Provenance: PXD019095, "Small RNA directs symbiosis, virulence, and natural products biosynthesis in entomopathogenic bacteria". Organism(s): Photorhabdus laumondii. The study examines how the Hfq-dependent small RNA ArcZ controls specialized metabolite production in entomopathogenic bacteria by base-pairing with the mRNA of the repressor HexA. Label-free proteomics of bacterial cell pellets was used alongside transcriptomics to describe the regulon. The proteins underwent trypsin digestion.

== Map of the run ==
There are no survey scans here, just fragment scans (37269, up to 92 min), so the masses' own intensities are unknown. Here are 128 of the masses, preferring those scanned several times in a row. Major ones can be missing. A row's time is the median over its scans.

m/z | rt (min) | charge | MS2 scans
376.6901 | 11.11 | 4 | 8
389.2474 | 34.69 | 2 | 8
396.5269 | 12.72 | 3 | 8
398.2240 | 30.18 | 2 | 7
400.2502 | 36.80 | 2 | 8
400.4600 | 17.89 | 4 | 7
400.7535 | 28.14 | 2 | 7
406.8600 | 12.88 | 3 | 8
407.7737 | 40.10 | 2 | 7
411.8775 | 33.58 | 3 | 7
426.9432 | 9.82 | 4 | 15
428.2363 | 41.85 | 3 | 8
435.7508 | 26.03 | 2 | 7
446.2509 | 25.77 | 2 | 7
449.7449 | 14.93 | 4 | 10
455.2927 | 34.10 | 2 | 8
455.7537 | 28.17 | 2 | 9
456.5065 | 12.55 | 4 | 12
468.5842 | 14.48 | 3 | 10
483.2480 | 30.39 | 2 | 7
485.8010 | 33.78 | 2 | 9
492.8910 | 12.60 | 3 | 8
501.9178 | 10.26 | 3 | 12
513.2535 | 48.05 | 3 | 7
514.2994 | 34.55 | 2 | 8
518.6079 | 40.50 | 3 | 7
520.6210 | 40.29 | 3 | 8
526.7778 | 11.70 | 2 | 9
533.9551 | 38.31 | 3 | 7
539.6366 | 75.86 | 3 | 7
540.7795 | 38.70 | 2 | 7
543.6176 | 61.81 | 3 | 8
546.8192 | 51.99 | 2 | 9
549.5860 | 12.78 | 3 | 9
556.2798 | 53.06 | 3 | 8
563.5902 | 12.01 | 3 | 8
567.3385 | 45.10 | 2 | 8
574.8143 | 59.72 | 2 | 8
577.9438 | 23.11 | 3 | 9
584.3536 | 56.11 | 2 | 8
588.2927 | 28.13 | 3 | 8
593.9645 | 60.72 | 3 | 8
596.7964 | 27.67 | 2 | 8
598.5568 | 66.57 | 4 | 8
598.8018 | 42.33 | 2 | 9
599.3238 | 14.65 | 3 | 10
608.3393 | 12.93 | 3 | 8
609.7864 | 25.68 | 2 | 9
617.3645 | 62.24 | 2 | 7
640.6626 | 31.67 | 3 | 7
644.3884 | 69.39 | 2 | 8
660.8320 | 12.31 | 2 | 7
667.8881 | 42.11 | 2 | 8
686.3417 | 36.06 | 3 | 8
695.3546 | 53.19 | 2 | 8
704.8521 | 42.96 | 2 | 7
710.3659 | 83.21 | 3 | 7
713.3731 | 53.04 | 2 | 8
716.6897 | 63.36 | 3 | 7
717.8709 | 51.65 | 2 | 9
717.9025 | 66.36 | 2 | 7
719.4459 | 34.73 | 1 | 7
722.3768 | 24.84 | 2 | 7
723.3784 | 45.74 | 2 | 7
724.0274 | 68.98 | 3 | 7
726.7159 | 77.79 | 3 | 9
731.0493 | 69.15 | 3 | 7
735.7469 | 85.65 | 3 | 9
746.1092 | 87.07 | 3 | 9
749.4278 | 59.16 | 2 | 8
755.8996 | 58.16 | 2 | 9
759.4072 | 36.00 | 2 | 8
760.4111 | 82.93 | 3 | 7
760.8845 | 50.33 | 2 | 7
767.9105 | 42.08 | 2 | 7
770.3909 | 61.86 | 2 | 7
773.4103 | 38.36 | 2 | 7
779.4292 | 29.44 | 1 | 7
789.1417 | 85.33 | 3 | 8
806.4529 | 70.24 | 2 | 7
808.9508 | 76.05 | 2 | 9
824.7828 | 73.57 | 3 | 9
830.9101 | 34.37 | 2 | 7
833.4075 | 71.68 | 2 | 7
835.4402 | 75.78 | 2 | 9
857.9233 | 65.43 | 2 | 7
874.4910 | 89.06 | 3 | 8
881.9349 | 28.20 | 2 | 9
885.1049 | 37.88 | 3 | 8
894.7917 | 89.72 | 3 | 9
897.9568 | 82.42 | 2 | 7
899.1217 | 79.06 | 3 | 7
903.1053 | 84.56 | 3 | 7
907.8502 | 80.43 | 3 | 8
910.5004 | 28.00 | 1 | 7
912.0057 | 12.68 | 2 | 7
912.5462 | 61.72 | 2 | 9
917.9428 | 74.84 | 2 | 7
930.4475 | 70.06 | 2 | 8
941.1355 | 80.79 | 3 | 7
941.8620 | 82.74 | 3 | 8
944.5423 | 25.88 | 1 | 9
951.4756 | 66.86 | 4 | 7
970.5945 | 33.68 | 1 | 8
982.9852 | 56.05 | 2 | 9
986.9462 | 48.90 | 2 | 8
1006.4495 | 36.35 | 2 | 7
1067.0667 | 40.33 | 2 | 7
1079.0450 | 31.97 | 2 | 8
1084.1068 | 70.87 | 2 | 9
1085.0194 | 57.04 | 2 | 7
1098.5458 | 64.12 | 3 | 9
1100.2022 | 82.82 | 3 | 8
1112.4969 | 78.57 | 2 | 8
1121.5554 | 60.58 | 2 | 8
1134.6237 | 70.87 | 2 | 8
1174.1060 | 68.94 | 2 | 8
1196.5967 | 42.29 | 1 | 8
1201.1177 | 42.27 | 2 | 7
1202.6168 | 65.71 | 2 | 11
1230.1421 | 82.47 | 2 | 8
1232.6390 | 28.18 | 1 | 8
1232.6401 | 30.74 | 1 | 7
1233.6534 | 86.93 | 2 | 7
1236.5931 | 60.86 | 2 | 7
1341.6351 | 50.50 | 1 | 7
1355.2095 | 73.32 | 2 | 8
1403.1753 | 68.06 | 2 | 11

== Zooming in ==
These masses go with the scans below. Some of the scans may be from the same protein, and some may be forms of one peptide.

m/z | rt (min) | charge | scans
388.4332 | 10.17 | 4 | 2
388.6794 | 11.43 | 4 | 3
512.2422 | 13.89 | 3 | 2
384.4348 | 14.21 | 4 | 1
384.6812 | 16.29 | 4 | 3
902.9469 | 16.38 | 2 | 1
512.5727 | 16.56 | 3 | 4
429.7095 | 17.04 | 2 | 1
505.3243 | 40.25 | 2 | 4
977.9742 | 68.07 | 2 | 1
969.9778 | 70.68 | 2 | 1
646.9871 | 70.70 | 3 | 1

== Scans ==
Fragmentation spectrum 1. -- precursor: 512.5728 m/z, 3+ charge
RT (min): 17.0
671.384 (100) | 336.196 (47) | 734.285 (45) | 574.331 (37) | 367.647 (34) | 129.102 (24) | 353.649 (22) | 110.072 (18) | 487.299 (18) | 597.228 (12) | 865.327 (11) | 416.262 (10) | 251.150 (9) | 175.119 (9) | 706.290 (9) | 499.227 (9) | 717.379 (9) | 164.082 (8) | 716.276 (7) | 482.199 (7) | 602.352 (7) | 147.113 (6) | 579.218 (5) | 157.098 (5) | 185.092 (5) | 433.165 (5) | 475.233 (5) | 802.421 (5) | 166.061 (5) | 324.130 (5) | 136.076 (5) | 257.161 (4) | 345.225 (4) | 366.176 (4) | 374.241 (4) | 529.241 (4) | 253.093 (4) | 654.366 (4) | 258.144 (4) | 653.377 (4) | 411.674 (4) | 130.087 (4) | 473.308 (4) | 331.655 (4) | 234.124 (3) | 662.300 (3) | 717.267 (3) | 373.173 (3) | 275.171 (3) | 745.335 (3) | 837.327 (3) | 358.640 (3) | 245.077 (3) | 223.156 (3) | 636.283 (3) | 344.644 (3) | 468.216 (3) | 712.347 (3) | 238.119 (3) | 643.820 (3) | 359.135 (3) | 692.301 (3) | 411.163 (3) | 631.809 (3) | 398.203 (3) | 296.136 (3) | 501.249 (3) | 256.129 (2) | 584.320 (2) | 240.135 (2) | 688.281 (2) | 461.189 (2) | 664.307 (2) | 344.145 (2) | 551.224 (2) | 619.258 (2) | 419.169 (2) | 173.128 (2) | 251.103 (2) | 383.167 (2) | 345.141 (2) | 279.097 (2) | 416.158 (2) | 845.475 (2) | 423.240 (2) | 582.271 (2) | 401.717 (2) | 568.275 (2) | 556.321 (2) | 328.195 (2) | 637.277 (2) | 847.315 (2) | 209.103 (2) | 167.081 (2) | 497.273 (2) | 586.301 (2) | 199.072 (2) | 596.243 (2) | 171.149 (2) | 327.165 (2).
Call: N(deam)GTHADHMPSAAAVR, probability 0.98
Fragment annotation: y1 175.119 | y3 345.225 | y4 416.262 | y5 487.299 | y6 574.331 | y7 671.384 | y7(2+) 336.196 | y8 802.421 | y8(2+) 401.717 | y12(2+) 631.809 | b4 411.163 | b5 482.199 | b6 597.228 | b7 734.285 | b7(2+) 367.647 | b8 865.327 | b8(2+) 433.165 | b12(2+) 596.243 | y2-NH3 257.161 | y3-NH3 328.195 | y6-H2O 556.321 | y7-H2O 653.377 | b6-H2O 579.218 | b7-H2O 716.276 | b7-H2O(2+) 358.640 | b7-NH3(2+) 359.135 | b8-H2O 847.315 | a4 383.167 | a7 706.290 | a8 837.327 | int PS-CO 157.098 | int PS-H2O 167.081 | int PS 185.092 | int HA 209.103 | int PSA-H2O 238.119 | int DH 253.093 | int PSA 256.129 | int GTH 296.136 | int HAD 324.130 | int PSAA 327.165 | int PSAAA 398.203 | int HADH 461.189 | int PSAAAV 497.273 | immonium H 110.072 | b7-H2O M+1 717.267

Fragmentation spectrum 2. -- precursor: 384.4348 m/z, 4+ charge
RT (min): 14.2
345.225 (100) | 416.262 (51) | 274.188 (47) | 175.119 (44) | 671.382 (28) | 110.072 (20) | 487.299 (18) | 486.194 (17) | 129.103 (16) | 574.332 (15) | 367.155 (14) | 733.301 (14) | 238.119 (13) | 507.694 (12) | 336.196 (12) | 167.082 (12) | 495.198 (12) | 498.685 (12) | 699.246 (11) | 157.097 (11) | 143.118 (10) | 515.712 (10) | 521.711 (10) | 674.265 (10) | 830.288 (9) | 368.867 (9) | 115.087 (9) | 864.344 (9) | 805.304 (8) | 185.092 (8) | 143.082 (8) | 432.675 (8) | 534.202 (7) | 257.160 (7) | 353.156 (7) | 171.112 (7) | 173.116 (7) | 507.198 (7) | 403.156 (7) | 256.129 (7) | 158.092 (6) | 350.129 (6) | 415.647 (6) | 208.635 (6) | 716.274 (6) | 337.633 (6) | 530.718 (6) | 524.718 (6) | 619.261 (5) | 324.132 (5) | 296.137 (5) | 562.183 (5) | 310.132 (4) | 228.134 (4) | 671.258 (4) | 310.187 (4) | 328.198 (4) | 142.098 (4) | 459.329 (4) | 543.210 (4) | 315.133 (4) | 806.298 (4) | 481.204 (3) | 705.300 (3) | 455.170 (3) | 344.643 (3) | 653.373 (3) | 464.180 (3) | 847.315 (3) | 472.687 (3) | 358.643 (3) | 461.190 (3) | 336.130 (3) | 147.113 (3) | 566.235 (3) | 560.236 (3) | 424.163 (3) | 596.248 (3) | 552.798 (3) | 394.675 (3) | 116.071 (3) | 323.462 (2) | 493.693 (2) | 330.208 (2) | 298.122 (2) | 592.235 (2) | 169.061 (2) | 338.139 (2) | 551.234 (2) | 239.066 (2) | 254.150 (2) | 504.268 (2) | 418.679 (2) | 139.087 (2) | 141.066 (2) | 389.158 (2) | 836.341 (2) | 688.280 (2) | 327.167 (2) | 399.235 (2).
Compared with scan 1, this peptide measures about 0.99 Da lighter. Shared peaks include scan 1's y1, y3, y4, y5, y6, y7 and y7(2+). Shifted by that mass, divided by the ion's charge: scan 1's b6 to 596.248, b7 to 733.301, b7(2+) to 367.155, b8 to 864.344, b8(2+) to 432.675.
Call: NGTHADHMPSAAAVR, probability 0.99
Fragment annotation: y1 175.119 | y2 274.188 | y3 345.225 | y3(2+) 173.116 | y4 416.262 | y4(2+) 208.635 | y5 487.299 | y6 574.332 | y7 671.382 | y7(2+) 336.196 | b6 596.248 | b7 733.301 | b7(2+) 367.155 | b8 864.344 | b8(2+) 432.675 | b10(2+) 524.718 | b11(2+) 560.236 | y1-NH3 158.092 | y2-NH3 257.160 | y3-NH3 328.198 | y4-NH3 399.235 | y7-H2O 653.373 | b7-NH3 716.274 | b7-NH3(2+) 358.643 | b8-NH3 847.315 | b8-NH3(2+) 424.163 | b9-NH3(2+) 472.687 | b10-H2O(2+) 515.712 | b11-H2O(2+) 551.234 | a7 705.300 | a8 836.341 | int AA-CO 115.087 | int AA 143.082 | int AV-CO 143.118 | int PS-CO 157.097 | int PS-H2O 167.082 | int AV 171.112 | int PS 185.092 | int PSA-H2O 238.119 | int PSA 256.129 | int GTH 296.137 | int HAD 324.132 | int PSAA 327.167 | int ADHM 455.170 | int HADH 461.190 | immonium H 110.072

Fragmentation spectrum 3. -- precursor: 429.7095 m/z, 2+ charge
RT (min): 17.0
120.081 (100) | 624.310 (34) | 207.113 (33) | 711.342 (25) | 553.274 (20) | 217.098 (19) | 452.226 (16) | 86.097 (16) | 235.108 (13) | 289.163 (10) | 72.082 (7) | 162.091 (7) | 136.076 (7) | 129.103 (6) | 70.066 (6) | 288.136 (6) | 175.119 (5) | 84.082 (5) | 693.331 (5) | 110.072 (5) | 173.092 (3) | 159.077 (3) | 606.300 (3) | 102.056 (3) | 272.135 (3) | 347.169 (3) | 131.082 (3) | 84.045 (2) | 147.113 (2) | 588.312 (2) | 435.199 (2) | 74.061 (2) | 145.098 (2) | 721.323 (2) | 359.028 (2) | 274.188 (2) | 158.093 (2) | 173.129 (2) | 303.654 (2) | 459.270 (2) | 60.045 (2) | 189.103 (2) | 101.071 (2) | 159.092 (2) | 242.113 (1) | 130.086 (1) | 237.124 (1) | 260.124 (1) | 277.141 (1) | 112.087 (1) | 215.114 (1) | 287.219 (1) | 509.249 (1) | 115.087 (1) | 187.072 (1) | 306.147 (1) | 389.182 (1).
Call: FSATYGGR, probability 0.99
Fragment annotation: y1 175.119 | y3 289.163 | y4 452.226 | y5 553.274 | y5(2+) 277.141 | y6 624.310 | y7 711.342 | b2 235.108 | b3 306.147 | y1-NH3 158.093 | y2-NH3 215.114 | y3-NH3 272.135 | y4-NH3 435.199 | y6-H2O 606.300 | y6-H2O(2+) 303.654 | y7-H2O 693.331 | y7-H2O(2+) 347.169 | b2-H2O 217.098 | b3-H2O 288.136 | b4-H2O 389.182 | a2 207.113 | int SA-CO 131.082 | int AT-CO 145.098 | int SA 159.077 | int AT 173.092 | int SAT-H2O 242.113 | int SAT 260.124 | immonium S 60.045 | immonium T 74.061 | immonium R-NH3 112.087 | immonium F 120.081 | immonium Y 136.076

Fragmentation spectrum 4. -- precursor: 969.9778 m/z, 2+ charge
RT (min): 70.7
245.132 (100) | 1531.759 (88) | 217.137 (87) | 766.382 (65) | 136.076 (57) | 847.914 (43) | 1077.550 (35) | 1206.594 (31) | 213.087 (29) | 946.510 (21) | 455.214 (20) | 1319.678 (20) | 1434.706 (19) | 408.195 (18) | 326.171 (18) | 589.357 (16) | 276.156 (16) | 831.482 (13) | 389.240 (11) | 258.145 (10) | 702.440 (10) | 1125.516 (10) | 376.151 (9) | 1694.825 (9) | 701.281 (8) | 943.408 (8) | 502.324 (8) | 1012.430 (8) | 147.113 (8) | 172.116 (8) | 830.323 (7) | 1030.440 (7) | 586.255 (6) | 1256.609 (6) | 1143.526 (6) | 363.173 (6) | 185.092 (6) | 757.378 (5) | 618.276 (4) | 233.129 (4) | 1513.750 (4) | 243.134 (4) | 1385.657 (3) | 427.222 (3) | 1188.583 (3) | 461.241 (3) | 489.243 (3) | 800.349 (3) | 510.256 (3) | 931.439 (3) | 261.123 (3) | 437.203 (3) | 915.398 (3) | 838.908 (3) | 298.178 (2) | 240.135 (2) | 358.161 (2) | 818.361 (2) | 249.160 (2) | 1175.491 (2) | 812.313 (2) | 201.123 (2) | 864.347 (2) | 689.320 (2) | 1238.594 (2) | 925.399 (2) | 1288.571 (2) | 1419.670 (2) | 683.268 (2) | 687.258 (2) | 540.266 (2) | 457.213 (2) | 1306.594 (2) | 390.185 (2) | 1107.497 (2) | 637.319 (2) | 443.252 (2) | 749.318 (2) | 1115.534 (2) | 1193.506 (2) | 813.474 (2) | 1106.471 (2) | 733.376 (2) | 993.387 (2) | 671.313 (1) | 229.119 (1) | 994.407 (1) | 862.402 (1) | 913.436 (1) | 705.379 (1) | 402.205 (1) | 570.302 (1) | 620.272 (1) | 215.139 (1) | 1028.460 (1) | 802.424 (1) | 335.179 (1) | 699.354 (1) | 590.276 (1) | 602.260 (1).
Call: MLYPDLEMDELSLIEK, probability 0.99
Fragment annotation: y1 147.113 | y2 276.156 | y3 389.240 | y4 502.324 | y5 589.357 | y6 702.440 | y7 831.482 | y8 946.510 | y9 1077.550 | y10 1206.594 | y11 1319.678 | y12 1434.706 | y13 1531.759 | y13(2+) 766.382 | y14 1694.825 | y14(2+) 847.914 | b2 245.132 | b3 408.195 | b5 620.272 | b7 862.402 | y2-H2O 258.145 | y7-H2O 813.474 | y10-H2O 1188.583 | y13-H2O 1513.750 | y13-H2O(2+) 757.378 | y14-H2O(2+) 838.908 | b3-H2O 390.185 | b5-H2O 602.260 | a2 217.137 | int PD-CO 185.092 | int LS 201.123 | int PD 213.087 | int LE-CO 215.139 | int DL 229.119 | int YP-CO 233.129 | int LE 243.134 | int YP 261.123 | int PDL 326.171 | int DLE 358.161 | int YPD 376.151 | int ELSL 443.252 | int PDLE 455.214 | int PDLEM 586.255 | int PDLEMD 701.281 | immonium Y 136.076

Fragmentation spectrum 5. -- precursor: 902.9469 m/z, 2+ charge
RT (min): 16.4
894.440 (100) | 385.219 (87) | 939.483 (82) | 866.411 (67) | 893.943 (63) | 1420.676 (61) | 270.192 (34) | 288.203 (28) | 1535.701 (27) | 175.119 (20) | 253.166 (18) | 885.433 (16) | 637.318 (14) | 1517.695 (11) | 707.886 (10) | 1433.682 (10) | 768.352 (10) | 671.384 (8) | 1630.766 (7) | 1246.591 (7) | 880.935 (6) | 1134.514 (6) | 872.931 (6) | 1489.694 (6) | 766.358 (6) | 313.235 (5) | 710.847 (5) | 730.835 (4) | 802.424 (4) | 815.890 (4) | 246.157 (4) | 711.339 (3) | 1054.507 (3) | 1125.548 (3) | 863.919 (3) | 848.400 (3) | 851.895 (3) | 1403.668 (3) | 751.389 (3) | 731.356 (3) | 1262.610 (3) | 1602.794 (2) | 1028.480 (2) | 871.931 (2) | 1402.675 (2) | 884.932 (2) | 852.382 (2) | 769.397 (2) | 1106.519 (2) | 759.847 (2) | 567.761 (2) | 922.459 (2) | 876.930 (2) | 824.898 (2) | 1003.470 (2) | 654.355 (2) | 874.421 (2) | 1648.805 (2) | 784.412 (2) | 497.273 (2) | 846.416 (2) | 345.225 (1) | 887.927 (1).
Compared with scan 1, the neutral mass is about 269.18 Da heavier. The peaks in common include scan 1's y1, y3, y7 and y8. Shifted by that mass, divided by the ion's charge: that scan's b5 to 751.389 (b7 here), b6 to 866.411 (b8 here), b7 to 1003.470 (b9 here), b8 to 1134.514 (b10 here), b8(2+) to 567.761 (b10(2+) here).
Call: LRN(deam)GTHADHMPSAAAVR, probability 0.99
Fragment annotation: y1 175.119 | y3 345.225 | y7 671.384 | y8 802.424 | y9 939.483 | y10 1054.507 | y11 1125.548 | y12 1262.610 | y14 1420.676 | y14(2+) 710.847 | y15 1535.701 | y15(2+) 768.352 | b2 270.192 | b3 385.219 | b7 751.389 | b8 866.411 | b9 1003.470 | b10 1134.514 | b10(2+) 567.761 | b14(2+) 730.835 | b15(2+) 766.358 | b16 1630.766 | b16(2+) 815.890 | y7-NH3 654.355 | y8-H2O 784.412 | y9-NH3 922.459 | y14-H2O 1402.675 | y15-H2O 1517.695 | y15-NH3(2+) 759.847 | b2-NH3 253.166 | b8-H2O 848.400 | a10 1106.519 | a16 1602.794 | parent-H2O(2+) 893.943 | parent-NH3(2+) 894.440 | int PSAAAV 497.273 | y14(2+) M+1 711.339 | y14-H2O M+1 1403.668

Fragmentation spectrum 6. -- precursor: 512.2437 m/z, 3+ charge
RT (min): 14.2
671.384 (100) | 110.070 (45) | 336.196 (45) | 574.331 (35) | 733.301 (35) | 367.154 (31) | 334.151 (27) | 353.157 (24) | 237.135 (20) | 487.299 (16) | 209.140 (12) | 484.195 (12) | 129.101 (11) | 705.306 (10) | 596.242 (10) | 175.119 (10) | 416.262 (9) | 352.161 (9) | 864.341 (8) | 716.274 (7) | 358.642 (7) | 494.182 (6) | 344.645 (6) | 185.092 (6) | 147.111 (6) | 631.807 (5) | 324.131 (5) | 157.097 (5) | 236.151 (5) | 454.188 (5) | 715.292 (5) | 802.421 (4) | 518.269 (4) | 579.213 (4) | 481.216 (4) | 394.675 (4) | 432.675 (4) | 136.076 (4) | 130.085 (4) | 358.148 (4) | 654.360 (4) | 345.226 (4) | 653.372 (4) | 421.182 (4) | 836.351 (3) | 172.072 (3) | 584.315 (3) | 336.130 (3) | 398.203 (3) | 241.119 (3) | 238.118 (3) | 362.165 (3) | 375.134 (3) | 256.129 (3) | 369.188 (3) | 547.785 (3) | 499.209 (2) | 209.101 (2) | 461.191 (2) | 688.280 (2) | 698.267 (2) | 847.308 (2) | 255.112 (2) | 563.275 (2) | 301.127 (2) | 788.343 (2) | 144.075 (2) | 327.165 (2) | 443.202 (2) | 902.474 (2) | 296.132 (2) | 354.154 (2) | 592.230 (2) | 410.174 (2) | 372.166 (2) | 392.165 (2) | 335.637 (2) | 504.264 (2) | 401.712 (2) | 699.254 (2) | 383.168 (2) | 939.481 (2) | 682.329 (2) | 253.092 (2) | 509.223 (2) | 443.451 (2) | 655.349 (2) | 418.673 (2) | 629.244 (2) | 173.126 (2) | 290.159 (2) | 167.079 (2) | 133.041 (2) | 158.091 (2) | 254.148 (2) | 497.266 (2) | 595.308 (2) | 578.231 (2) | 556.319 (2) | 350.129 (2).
Same neutral mass as scan 2, in a different charge state and at about the same time. The peaks in common include that scan's b8(2+), y1, y3, y4, y5, y6, y7 and y7(2+).
Call: NGTHADHMPSAAAVR, probability 0.99
Fragment annotation: y1 175.119 | y3 345.226 | y4 416.262 | y5 487.299 | y6 574.331 | y7 671.384 | y7(2+) 336.196 | y8 802.421 | y8(2+) 401.712 | y9 939.481 | y11(2+) 563.275 | y12(2+) 631.807 | y13(2+) 682.329 | b2 172.072 | b4 410.174 | b5 481.216 | b6 596.242 | b7 733.301 | b7(2+) 367.154 | b8 864.341 | b8(2+) 432.675 | y1-NH3 158.091 | y6-H2O 556.319 | y7-H2O 653.372 | y7-NH3 654.360 | b4-H2O 392.165 | b6-H2O 578.231 | b6-NH3 579.213 | b7-H2O 715.292 | b7-NH3 716.274 | b7-H2O(2+) 358.148 | b7-NH3(2+) 358.642 | b8-NH3 847.308 | a2 144.075 | a7 705.306 | a8 836.351 | int PS-CO 157.097 | int PS-H2O 167.079 | int PS 185.092 | int HA 209.101 | int PSA-H2O 238.118 | int DH 253.092 | int PSA 256.129 | int GTH 296.132 | int HAD 324.131 | int PSAA 327.165 | int PSAAA 398.203 | int HADH 461.191 | int PSAAAV 497.266 | immonium H 110.070

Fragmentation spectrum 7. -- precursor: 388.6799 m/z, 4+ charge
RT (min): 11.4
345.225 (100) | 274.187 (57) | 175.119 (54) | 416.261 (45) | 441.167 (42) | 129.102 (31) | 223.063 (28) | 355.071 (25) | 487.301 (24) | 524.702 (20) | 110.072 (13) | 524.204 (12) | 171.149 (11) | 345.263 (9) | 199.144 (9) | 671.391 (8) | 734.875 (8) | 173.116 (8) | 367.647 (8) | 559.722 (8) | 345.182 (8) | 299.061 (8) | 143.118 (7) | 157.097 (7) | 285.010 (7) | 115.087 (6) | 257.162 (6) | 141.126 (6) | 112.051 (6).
Compared with scan 1, the neutral mass is about 15.99 Da heavier. Recurring here: scan 1's b7(2+), y1, y3, y4, y5 and y7. Shifted by that mass, divided by the ion's charge: that scan's b8(2+) to 441.167.
Call: N(deam)GTHADHM(ox)PSAAAVR, probability 0.90
Fragment annotation: y1 175.119 | y2 274.187 | y3 345.225 | y3(2+) 173.116 | y4 416.261 | y5 487.301 | y7 671.391 | b7(2+) 367.647 | b8(2+) 441.167 | y2-NH3 257.162 | b10-H2O(2+) 524.204 | b11-H2O(2+) 559.722 | immonium H 110.072

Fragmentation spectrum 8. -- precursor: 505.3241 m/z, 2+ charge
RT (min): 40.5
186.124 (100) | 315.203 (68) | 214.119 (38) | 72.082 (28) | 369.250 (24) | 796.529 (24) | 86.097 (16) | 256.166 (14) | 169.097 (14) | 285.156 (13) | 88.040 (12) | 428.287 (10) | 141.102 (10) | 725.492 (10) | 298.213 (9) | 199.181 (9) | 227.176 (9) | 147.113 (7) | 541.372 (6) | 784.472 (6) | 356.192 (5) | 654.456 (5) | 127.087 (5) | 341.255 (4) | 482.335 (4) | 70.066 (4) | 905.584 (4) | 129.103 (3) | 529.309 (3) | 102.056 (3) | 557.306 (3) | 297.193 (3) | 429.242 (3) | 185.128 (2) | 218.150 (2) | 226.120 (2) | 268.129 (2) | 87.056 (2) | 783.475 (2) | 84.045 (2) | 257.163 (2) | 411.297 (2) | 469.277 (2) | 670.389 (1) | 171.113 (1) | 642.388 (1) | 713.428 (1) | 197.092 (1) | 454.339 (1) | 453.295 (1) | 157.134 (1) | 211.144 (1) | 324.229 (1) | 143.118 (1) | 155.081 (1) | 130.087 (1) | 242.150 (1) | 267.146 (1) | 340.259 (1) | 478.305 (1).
Call: NVAAIIIPAK, probability 0.99
Fragment annotation: y1 147.113 | y2 218.150 | y3 315.203 | y4 428.287 | y5 541.372 | y6 654.456 | y7 725.492 | y8 796.529 | b2 214.119 | b3 285.156 | b4 356.192 | b5 469.277 | y1-H2O 129.103 | y1-NH3 130.087 | y3-H2O 297.193 | b2-NH3 197.092 | b3-H2O 267.146 | b3-NH3 268.129 | a1 87.056 | a2 186.124 | a3 257.163 | int PA-CO 141.102 | int VA-CO 143.118 | int AI-CO 157.134 | int PA 169.097 | int VA 171.113 | int AI 185.128 | int IP 211.144 | int VAA 242.150 | int AAI 256.166 | int AII 298.213 | int IIP 324.229 | int AAII 369.250 | int AIII 411.297 | immonium P 70.066 | immonium V 72.082 | immonium L/I 86.097
Probable second peptide in the scan: IILLGAPGAGK/2 at m/z 505.32, with b2 227.176 | b3 340.259 | y5 429.242 | y7 557.306 | y8 670.389 | y9 783.475

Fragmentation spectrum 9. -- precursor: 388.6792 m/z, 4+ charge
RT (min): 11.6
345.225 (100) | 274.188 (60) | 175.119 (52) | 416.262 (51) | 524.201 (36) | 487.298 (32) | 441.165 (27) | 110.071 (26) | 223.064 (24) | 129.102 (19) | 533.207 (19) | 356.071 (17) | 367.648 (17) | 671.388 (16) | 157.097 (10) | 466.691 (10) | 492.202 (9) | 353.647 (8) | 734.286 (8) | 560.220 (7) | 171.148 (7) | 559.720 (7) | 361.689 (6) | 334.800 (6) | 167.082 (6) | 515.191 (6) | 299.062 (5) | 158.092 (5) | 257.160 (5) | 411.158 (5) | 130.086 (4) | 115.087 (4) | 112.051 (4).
The same precursor as scan 7 and at about the same time. Recurring here: that scan's b7(2+), b8(2+), y1, y2, y3, y4, y5 and y7.
Call: N(deam)GTHADHM(ox)PSAAAVR, probability 0.95
Fragment annotation: y1 175.119 | y2 274.188 | y3 345.225 | y4 416.262 | y5 487.298 | y7 671.388 | b7 734.286 | b7(2+) 367.648 | b8(2+) 441.165 | b10(2+) 533.207 | y1-NH3 158.092 | y2-NH3 257.160 | b10-H2O(2+) 524.201 | b11-H2O(2+) 559.720 | immonium H 110.071 | b11-H2O(2+) M+1 560.220

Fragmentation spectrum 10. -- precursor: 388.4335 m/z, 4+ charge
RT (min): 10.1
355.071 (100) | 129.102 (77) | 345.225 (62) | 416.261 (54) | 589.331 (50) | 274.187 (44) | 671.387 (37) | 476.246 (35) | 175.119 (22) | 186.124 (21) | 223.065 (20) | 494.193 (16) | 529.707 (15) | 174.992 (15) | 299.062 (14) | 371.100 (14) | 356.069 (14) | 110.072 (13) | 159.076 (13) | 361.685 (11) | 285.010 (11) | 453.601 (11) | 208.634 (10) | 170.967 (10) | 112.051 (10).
Compared with scan 9, the neutral mass is about 0.98 Da lighter. Recurring here: that scan's y1, y2, y3, y4 and y7.
Call: NGTHADHM(ox)PSAAAVR, probability 0.90
Fragment annotation: y1 175.119 | y2 274.187 | y3 345.225 | y4 416.261 | y4(2+) 208.634 | y7 671.387 | immonium H 110.072

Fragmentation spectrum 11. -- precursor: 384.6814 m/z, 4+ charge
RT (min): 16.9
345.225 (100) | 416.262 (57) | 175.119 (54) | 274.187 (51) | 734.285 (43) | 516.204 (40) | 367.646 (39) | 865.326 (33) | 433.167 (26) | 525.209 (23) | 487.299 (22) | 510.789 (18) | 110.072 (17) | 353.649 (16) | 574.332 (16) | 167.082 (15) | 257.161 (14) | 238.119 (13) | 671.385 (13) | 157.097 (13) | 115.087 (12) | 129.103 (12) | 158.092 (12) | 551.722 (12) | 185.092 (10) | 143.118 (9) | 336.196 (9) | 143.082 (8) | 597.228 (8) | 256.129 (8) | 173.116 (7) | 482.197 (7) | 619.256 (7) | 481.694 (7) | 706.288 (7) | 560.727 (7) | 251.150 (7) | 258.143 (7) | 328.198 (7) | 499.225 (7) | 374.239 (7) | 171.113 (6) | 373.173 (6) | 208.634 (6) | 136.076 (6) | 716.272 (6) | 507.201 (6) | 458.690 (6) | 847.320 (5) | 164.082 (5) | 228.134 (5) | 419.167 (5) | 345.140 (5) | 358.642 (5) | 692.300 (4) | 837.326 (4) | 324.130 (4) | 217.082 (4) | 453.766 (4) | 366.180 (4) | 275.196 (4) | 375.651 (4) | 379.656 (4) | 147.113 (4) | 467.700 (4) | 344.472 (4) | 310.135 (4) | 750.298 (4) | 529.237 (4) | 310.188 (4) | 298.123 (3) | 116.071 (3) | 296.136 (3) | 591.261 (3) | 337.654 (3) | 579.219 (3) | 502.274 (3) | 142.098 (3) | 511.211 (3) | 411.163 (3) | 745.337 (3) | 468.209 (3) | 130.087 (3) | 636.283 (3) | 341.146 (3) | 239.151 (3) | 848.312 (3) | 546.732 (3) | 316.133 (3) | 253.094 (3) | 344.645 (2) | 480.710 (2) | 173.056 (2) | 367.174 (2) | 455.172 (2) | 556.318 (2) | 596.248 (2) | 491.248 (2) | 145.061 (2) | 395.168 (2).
Same neutral mass as scan 1, in a different charge state and at about the same time. Shared peaks include scan 1's b12(2+), y1, y3, y4, y5, y6, y7 and y7(2+).
Call: N(deam)GTHADHMPSAAAVR, probability 0.98
Fragment annotation: y1 175.119 | y2 274.187 | y3 345.225 | y3(2+) 173.116 | y4 416.262 | y4(2+) 208.634 | y5 487.299 | y6 574.332 | y7 671.385 | y7(2+) 336.196 | b2 173.056 | b4 411.163 | b5 482.197 | b6 597.228 | b7 734.285 | b7(2+) 367.646 | b8 865.326 | b8(2+) 433.167 | b9(2+) 481.694 | b10(2+) 525.209 | b11(2+) 560.727 | b12(2+) 596.248 | y1-NH3 158.092 | y2-NH3 257.161 | y3-NH3 328.198 | y6-H2O 556.318 | b6-H2O 579.219 | b7-H2O 716.272 | b7-H2O(2+) 358.642 | b8-H2O 847.320 | b10-H2O(2+) 516.204 | b11-H2O(2+) 551.722 | a2 145.061 | a7 706.288 | a8 837.326 | int AA-CO 115.087 | int AA 143.082 | int AV-CO 143.118 | int PS-CO 157.097 | int PS-H2O 167.082 | int AV 171.113 | int PS 185.092 | int PSA-H2O 238.119 | int DH 253.094 | int PSA 256.129 | int GTH 296.136 | int MPS-H2O 298.123 | int MPS 316.133 | int HAD 324.130 | int GTHA 367.174 | int ADHM 455.172 | immonium H 110.072 | y2 M+1 275.196 | b8-H2O M+1 848.312

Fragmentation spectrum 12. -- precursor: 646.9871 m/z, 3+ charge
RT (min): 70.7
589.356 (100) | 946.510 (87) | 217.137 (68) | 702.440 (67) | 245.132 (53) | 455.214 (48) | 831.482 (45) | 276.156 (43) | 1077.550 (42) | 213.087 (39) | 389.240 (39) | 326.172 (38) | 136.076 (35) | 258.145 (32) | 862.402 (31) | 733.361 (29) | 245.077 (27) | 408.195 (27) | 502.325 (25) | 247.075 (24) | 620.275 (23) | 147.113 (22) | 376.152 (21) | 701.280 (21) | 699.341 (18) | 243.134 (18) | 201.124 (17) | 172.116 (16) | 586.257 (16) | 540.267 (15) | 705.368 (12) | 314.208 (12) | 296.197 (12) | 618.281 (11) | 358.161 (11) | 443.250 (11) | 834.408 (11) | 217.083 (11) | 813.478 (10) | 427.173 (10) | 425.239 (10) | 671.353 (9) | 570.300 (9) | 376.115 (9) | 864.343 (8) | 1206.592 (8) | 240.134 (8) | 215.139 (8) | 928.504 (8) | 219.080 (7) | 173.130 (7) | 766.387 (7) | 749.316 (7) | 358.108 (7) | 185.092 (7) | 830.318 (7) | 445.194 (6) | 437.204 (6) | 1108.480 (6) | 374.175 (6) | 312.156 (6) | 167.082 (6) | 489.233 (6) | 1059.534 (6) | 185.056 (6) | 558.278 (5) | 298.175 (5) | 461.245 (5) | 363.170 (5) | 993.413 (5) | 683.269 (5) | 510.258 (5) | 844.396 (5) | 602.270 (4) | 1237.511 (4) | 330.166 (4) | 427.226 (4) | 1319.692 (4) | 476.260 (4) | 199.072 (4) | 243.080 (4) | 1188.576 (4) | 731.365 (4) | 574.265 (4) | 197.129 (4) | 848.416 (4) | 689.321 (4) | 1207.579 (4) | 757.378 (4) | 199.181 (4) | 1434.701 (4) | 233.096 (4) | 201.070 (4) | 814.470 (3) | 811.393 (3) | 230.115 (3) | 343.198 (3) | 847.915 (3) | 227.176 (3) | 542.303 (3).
Same neutral mass as scan 4, at another charge and at about the same time. The peaks in common include that scan's y6, y7, y8, y9, y10, y12, y13(2+) and y14(2+).
Call: MLYPDLEMDELSLIEK, probability 0.99
Fragment annotation: y1 147.113 | y2 276.156 | y3 389.240 | y4 502.325 | y5 589.356 | y6 702.440 | y7 831.482 | y8 946.510 | y9 1077.550 | y10 1206.592 | y12 1434.701 | y13(2+) 766.387 | y14(2+) 847.915 | b2 245.132 | b3 408.195 | b5 620.275 | b6 733.361 | b7 862.402 | b9 1108.480 | b10 1237.511 | y2-H2O 258.145 | y7-H2O 813.478 | y8-H2O 928.504 | y9-H2O 1059.534 | y10-H2O 1188.576 | y13-H2O(2+) 757.378 | b5-H2O 602.270 | b7-H2O 844.396 | a2 217.137 | a6 705.368 | a7 834.408 | int LS-CO 173.130 | int PD-CO 185.092 | int LI-CO 199.181 | int LS 201.124 | int PD 213.087 | int LE-CO 215.139 | int DE-CO 217.083 | int MD-CO 219.080 | int LI 227.176 | int LE 243.134 | int DE 245.077 | int MD 247.075 | int LSL-H2O 296.197 | int ELS-H2O 312.156 | int LSL 314.208 | int PDL 326.172 | int ELS 330.166 | int EMD-H2O 358.108 | int DLE 358.161 | int LEM 374.175 | int EMD 376.115 | int YPD 376.152 | int ELSL 443.250 | int DELS 445.194 | int PDLE 455.214 | int LYPD 489.233 | int PDLEM 586.257 | int PDLEMD 701.280 | immonium Y 136.076 | y7-H2O M+1 814.470 | y14(2+) M+1 848.416 | y10 M+1 1207.579

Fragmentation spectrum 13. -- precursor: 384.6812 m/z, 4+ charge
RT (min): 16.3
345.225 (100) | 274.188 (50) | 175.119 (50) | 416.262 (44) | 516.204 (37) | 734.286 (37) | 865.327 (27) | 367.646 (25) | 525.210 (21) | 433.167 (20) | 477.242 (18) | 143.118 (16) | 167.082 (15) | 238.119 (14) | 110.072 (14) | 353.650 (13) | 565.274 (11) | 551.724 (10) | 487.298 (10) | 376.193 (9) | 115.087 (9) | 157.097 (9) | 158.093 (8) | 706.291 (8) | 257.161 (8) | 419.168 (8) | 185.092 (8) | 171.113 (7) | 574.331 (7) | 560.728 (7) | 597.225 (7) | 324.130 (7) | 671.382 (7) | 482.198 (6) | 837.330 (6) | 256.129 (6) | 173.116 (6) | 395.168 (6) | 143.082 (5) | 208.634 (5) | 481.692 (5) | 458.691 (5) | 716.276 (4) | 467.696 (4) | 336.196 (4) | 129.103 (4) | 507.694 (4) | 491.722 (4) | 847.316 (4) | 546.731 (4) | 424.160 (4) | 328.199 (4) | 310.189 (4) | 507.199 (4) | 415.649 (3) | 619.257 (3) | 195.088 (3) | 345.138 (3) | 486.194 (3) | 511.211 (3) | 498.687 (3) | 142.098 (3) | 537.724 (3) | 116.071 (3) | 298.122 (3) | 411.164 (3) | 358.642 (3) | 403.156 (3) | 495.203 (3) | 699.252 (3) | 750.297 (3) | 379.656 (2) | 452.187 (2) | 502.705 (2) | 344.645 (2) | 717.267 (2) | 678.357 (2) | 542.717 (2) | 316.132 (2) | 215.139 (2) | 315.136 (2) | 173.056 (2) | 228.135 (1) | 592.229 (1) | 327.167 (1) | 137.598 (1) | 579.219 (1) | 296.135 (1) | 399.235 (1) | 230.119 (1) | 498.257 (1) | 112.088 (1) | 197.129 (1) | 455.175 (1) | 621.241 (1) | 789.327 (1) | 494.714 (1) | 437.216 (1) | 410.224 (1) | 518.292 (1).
The same precursor as scan 11. Recurring here: that scan's y3, y3(2+), y4, y4(2+), y5, y6, y7 and y7(2+).
Call: N(deam)GTHADHMPSAAAVR, probability 0.98
Fragment annotation: y1 175.119 | y2 274.188 | y2(2+) 137.598 | y3 345.225 | y3(2+) 173.116 | y4 416.262 | y4(2+) 208.634 | y5 487.298 | y6 574.331 | y7 671.382 | y7(2+) 336.196 | b2 173.056 | b4 411.164 | b5 482.198 | b6 597.225 | b7 734.286 | b7(2+) 367.646 | b8 865.327 | b8(2+) 433.167 | b9(2+) 481.692 | b10(2+) 525.210 | b11(2+) 560.728 | y1-NH3 158.093 | y2-NH3 257.161 | y3-NH3 328.199 | y4-NH3 399.235 | b6-H2O 579.219 | b7-H2O 716.276 | b7-H2O(2+) 358.642 | b8-H2O 847.316 | b8-H2O(2+) 424.160 | b10-H2O(2+) 516.204 | b11-H2O(2+) 551.724 | a7 706.291 | a8 837.330 | int AA-CO 115.087 | int AA 143.082 | int AV-CO 143.118 | int PS-CO 157.097 | int PS-H2O 167.082 | int AV 171.113 | int PS 185.092 | int PSA-H2O 238.119 | int PSA 256.129 | int GTH 296.135 | int MPS-H2O 298.122 | int MPS 316.132 | int HAD 324.130 | int PSAA 327.167 | int ADHM 455.175 | immonium H 110.072 | immonium R-NH3 112.088

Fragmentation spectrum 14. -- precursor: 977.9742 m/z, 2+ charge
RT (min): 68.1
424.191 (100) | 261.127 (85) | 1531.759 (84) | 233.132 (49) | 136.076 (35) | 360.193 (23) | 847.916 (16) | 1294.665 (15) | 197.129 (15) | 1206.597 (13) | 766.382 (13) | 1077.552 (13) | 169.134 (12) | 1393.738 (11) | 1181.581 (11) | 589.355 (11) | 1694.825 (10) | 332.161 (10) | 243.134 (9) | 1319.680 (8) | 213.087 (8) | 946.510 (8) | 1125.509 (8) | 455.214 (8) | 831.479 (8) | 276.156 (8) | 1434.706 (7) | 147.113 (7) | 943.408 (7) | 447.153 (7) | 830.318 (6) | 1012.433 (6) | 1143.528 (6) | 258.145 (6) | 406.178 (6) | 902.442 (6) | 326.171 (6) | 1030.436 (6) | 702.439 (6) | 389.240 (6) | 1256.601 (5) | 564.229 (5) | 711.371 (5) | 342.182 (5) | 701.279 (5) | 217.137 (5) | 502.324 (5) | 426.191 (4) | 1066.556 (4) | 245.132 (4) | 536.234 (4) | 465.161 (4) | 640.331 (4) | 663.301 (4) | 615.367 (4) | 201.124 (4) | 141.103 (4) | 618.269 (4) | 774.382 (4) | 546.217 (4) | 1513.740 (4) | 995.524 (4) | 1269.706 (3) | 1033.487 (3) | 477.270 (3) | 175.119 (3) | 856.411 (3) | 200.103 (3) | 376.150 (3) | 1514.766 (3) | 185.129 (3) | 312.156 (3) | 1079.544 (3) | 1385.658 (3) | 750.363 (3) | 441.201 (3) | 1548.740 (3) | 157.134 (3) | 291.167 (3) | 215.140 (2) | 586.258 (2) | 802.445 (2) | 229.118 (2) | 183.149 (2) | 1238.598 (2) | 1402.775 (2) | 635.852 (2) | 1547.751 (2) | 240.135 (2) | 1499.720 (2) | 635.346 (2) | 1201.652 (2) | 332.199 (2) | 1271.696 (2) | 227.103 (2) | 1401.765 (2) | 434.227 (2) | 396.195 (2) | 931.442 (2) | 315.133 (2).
Relative to scan 4, this peptide measures about 15.99 Da heavier. Shared peaks include that scan's y9, y10, y11, y12, y13, y13(2+), y14 and y14(2+). Moved by the same mass: that scan's b2 to 261.127, b3 to 424.191.
Call: M(ox)LYPDLEMDELSLIEK, probability 0.99
Fragment annotation: y1 147.113 | y2 276.156 | y3 389.240 | y4 502.324 | y5 589.355 | y6 702.439 | y7 831.479 | y8 946.510 | y9 1077.552 | y10 1206.597 | y11 1319.680 | y12 1434.706 | y13 1531.759 | y13(2+) 766.382 | y14 1694.825 | y14(2+) 847.916 | b2 261.127 | b3 424.191 | y2-H2O 258.145 | y13-H2O 1513.740 | b2-CH4SO 197.129 | b3-CH4SO 360.193 | b3-H2O 406.178 | a2 233.132 | a3 396.195 | int LS 201.124 | int PD 213.087 | int LE-CO 215.140 | int DL 229.118 | int LE 243.134 | int PDL 326.171 | int YPD 376.150 | int PDLE 455.214 | int PDLEM 586.258 | int PDLEMD 701.279 | immonium Y 136.076 | y13-H2O M+1 1514.766

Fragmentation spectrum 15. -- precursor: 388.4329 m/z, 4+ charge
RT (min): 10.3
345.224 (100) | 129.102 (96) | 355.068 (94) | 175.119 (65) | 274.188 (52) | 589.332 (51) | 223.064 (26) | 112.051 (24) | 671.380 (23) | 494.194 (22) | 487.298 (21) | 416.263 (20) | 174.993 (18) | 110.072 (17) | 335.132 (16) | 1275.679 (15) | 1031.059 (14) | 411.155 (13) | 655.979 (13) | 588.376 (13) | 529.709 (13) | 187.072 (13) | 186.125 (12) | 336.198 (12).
The same precursor as scan 10 and at about the same time. Shared peaks include scan 10's y1, y2, y3, y4 and y7.
Call: NGTHADHM(ox)PSAAAVR, probability 0.90
Fragment annotation: y1 175.119 | y2 274.188 | y3 345.224 | y4 416.263 | y5 487.298 | y7 671.380 | y7(2+) 336.198 | int AD 187.072 | immonium H 110.072

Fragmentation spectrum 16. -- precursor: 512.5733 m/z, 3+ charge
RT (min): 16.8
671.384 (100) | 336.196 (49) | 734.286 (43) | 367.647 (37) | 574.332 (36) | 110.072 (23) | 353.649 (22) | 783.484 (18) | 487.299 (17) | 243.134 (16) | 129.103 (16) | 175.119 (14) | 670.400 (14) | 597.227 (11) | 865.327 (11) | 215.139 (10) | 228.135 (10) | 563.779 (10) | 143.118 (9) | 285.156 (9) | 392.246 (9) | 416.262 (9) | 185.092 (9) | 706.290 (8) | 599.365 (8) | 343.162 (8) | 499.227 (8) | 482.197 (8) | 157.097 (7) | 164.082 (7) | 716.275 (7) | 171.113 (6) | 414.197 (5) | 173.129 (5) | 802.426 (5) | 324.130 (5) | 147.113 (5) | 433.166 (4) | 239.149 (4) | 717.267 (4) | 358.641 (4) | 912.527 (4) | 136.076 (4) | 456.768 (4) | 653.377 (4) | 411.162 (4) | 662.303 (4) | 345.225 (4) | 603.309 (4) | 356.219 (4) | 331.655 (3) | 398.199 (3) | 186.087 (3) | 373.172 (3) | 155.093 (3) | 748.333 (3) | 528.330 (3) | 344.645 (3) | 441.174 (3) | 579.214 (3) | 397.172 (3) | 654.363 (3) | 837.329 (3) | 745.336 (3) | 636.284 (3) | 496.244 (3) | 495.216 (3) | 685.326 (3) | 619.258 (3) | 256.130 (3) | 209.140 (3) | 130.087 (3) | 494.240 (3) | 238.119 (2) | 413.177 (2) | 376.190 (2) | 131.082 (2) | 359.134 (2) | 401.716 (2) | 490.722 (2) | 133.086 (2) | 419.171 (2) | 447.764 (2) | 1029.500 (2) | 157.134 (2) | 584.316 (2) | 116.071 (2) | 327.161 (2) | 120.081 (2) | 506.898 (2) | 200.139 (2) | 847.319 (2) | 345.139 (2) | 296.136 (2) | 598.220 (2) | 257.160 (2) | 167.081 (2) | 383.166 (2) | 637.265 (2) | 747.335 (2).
Same precursor as scan 1 and at about the same time. The peaks in common include that scan's y3, y4, y5, y6, y7, y7(2+), y8 and y8(2+).
Call: N(deam)GTHADHMPSAAAVR, probability 0.95
Fragment annotation: y1 175.119 | y3 345.225 | y4 416.262 | y5 487.299 | y6 574.332 | y7 671.384 | y7(2+) 336.196 | y8 802.426 | y8(2+) 401.716 | b4 411.162 | b5 482.197 | b6 597.227 | b7 734.286 | b7(2+) 367.647 | b8 865.327 | b8(2+) 433.166 | y2-NH3 257.160 | y7-H2O 653.377 | y7-NH3 654.363 | b6-H2O 579.214 | b7-H2O 716.275 | b7-NH3 717.267 | b7-H2O(2+) 358.641 | b7-NH3(2+) 359.134 | b8-H2O 847.319 | a4 383.166 | a7 706.290 | a8 837.329 | parent-NH3(3+) 506.898 | int AV-CO 143.118 | int PS-CO 157.097 | int PS-H2O 167.081 | int AV 171.113 | int PS 185.092 | int PSA-H2O 238.119 | int PSA 256.130 | int GTH 296.136 | int HAD 324.130 | int PSAA 327.161 | int PSAAA 398.199 | immonium H 110.072 | b6 M+1 598.220

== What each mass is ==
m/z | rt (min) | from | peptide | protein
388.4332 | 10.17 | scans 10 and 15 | NGTHADHM(ox)PSAAAVR | Killer protein of pyocin s3 (A0A6L9JLV3)
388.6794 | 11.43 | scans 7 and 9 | N(deam)GTHADHM(ox)PSAAAVR | Killer protein of pyocin s3 (A0A6L9JLV3)
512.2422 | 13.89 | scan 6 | NGTHADHMPSAAAVR | Killer protein of pyocin s3 (A0A6L9JLV3)
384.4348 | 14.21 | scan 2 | NGTHADHMPSAAAVR | Killer protein of pyocin s3 (A0A6L9JLV3)
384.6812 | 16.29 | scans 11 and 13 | N(deam)GTHADHMPSAAAVR | Killer protein of pyocin s3 (A0A6L9JLV3)
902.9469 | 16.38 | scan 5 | LRN(deam)GTHADHMPSAAAVR | Killer protein of pyocin s3 (A0A6L9JLV3)
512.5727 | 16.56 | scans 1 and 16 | N(deam)GTHADHMPSAAAVR | Killer protein of pyocin s3 (A0A6L9JLV3)
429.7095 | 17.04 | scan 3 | FSATYGGR | Killer protein of pyocin s3 (A0A6L9JLV3)
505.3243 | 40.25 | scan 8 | NVAAIIIPAK | Killer protein of pyocin s3 (A0A6L9JLV3)
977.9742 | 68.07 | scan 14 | M(ox)LYPDLEMDELSLIEK | Killer protein of pyocin s3 (A0A6L9JLV3)
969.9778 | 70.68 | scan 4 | MLYPDLEMDELSLIEK | Killer protein of pyocin s3 (A0A6L9JLV3)
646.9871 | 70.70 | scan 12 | MLYPDLEMDELSLIEK | Killer protein of pyocin s3 (A0A6L9JLV3)

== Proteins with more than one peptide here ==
- Scans 1, 2, 3, 4, 5, 6, 7, 8, 9, 10, 11, 12, 13, 14, 15 and 16: 5 peptides of Killer protein of pyocin s3 (GPY51_13220, A0A6L9JLV3). These scans cover residues 439-455, 460-485 and 490-497 of its 553 residues.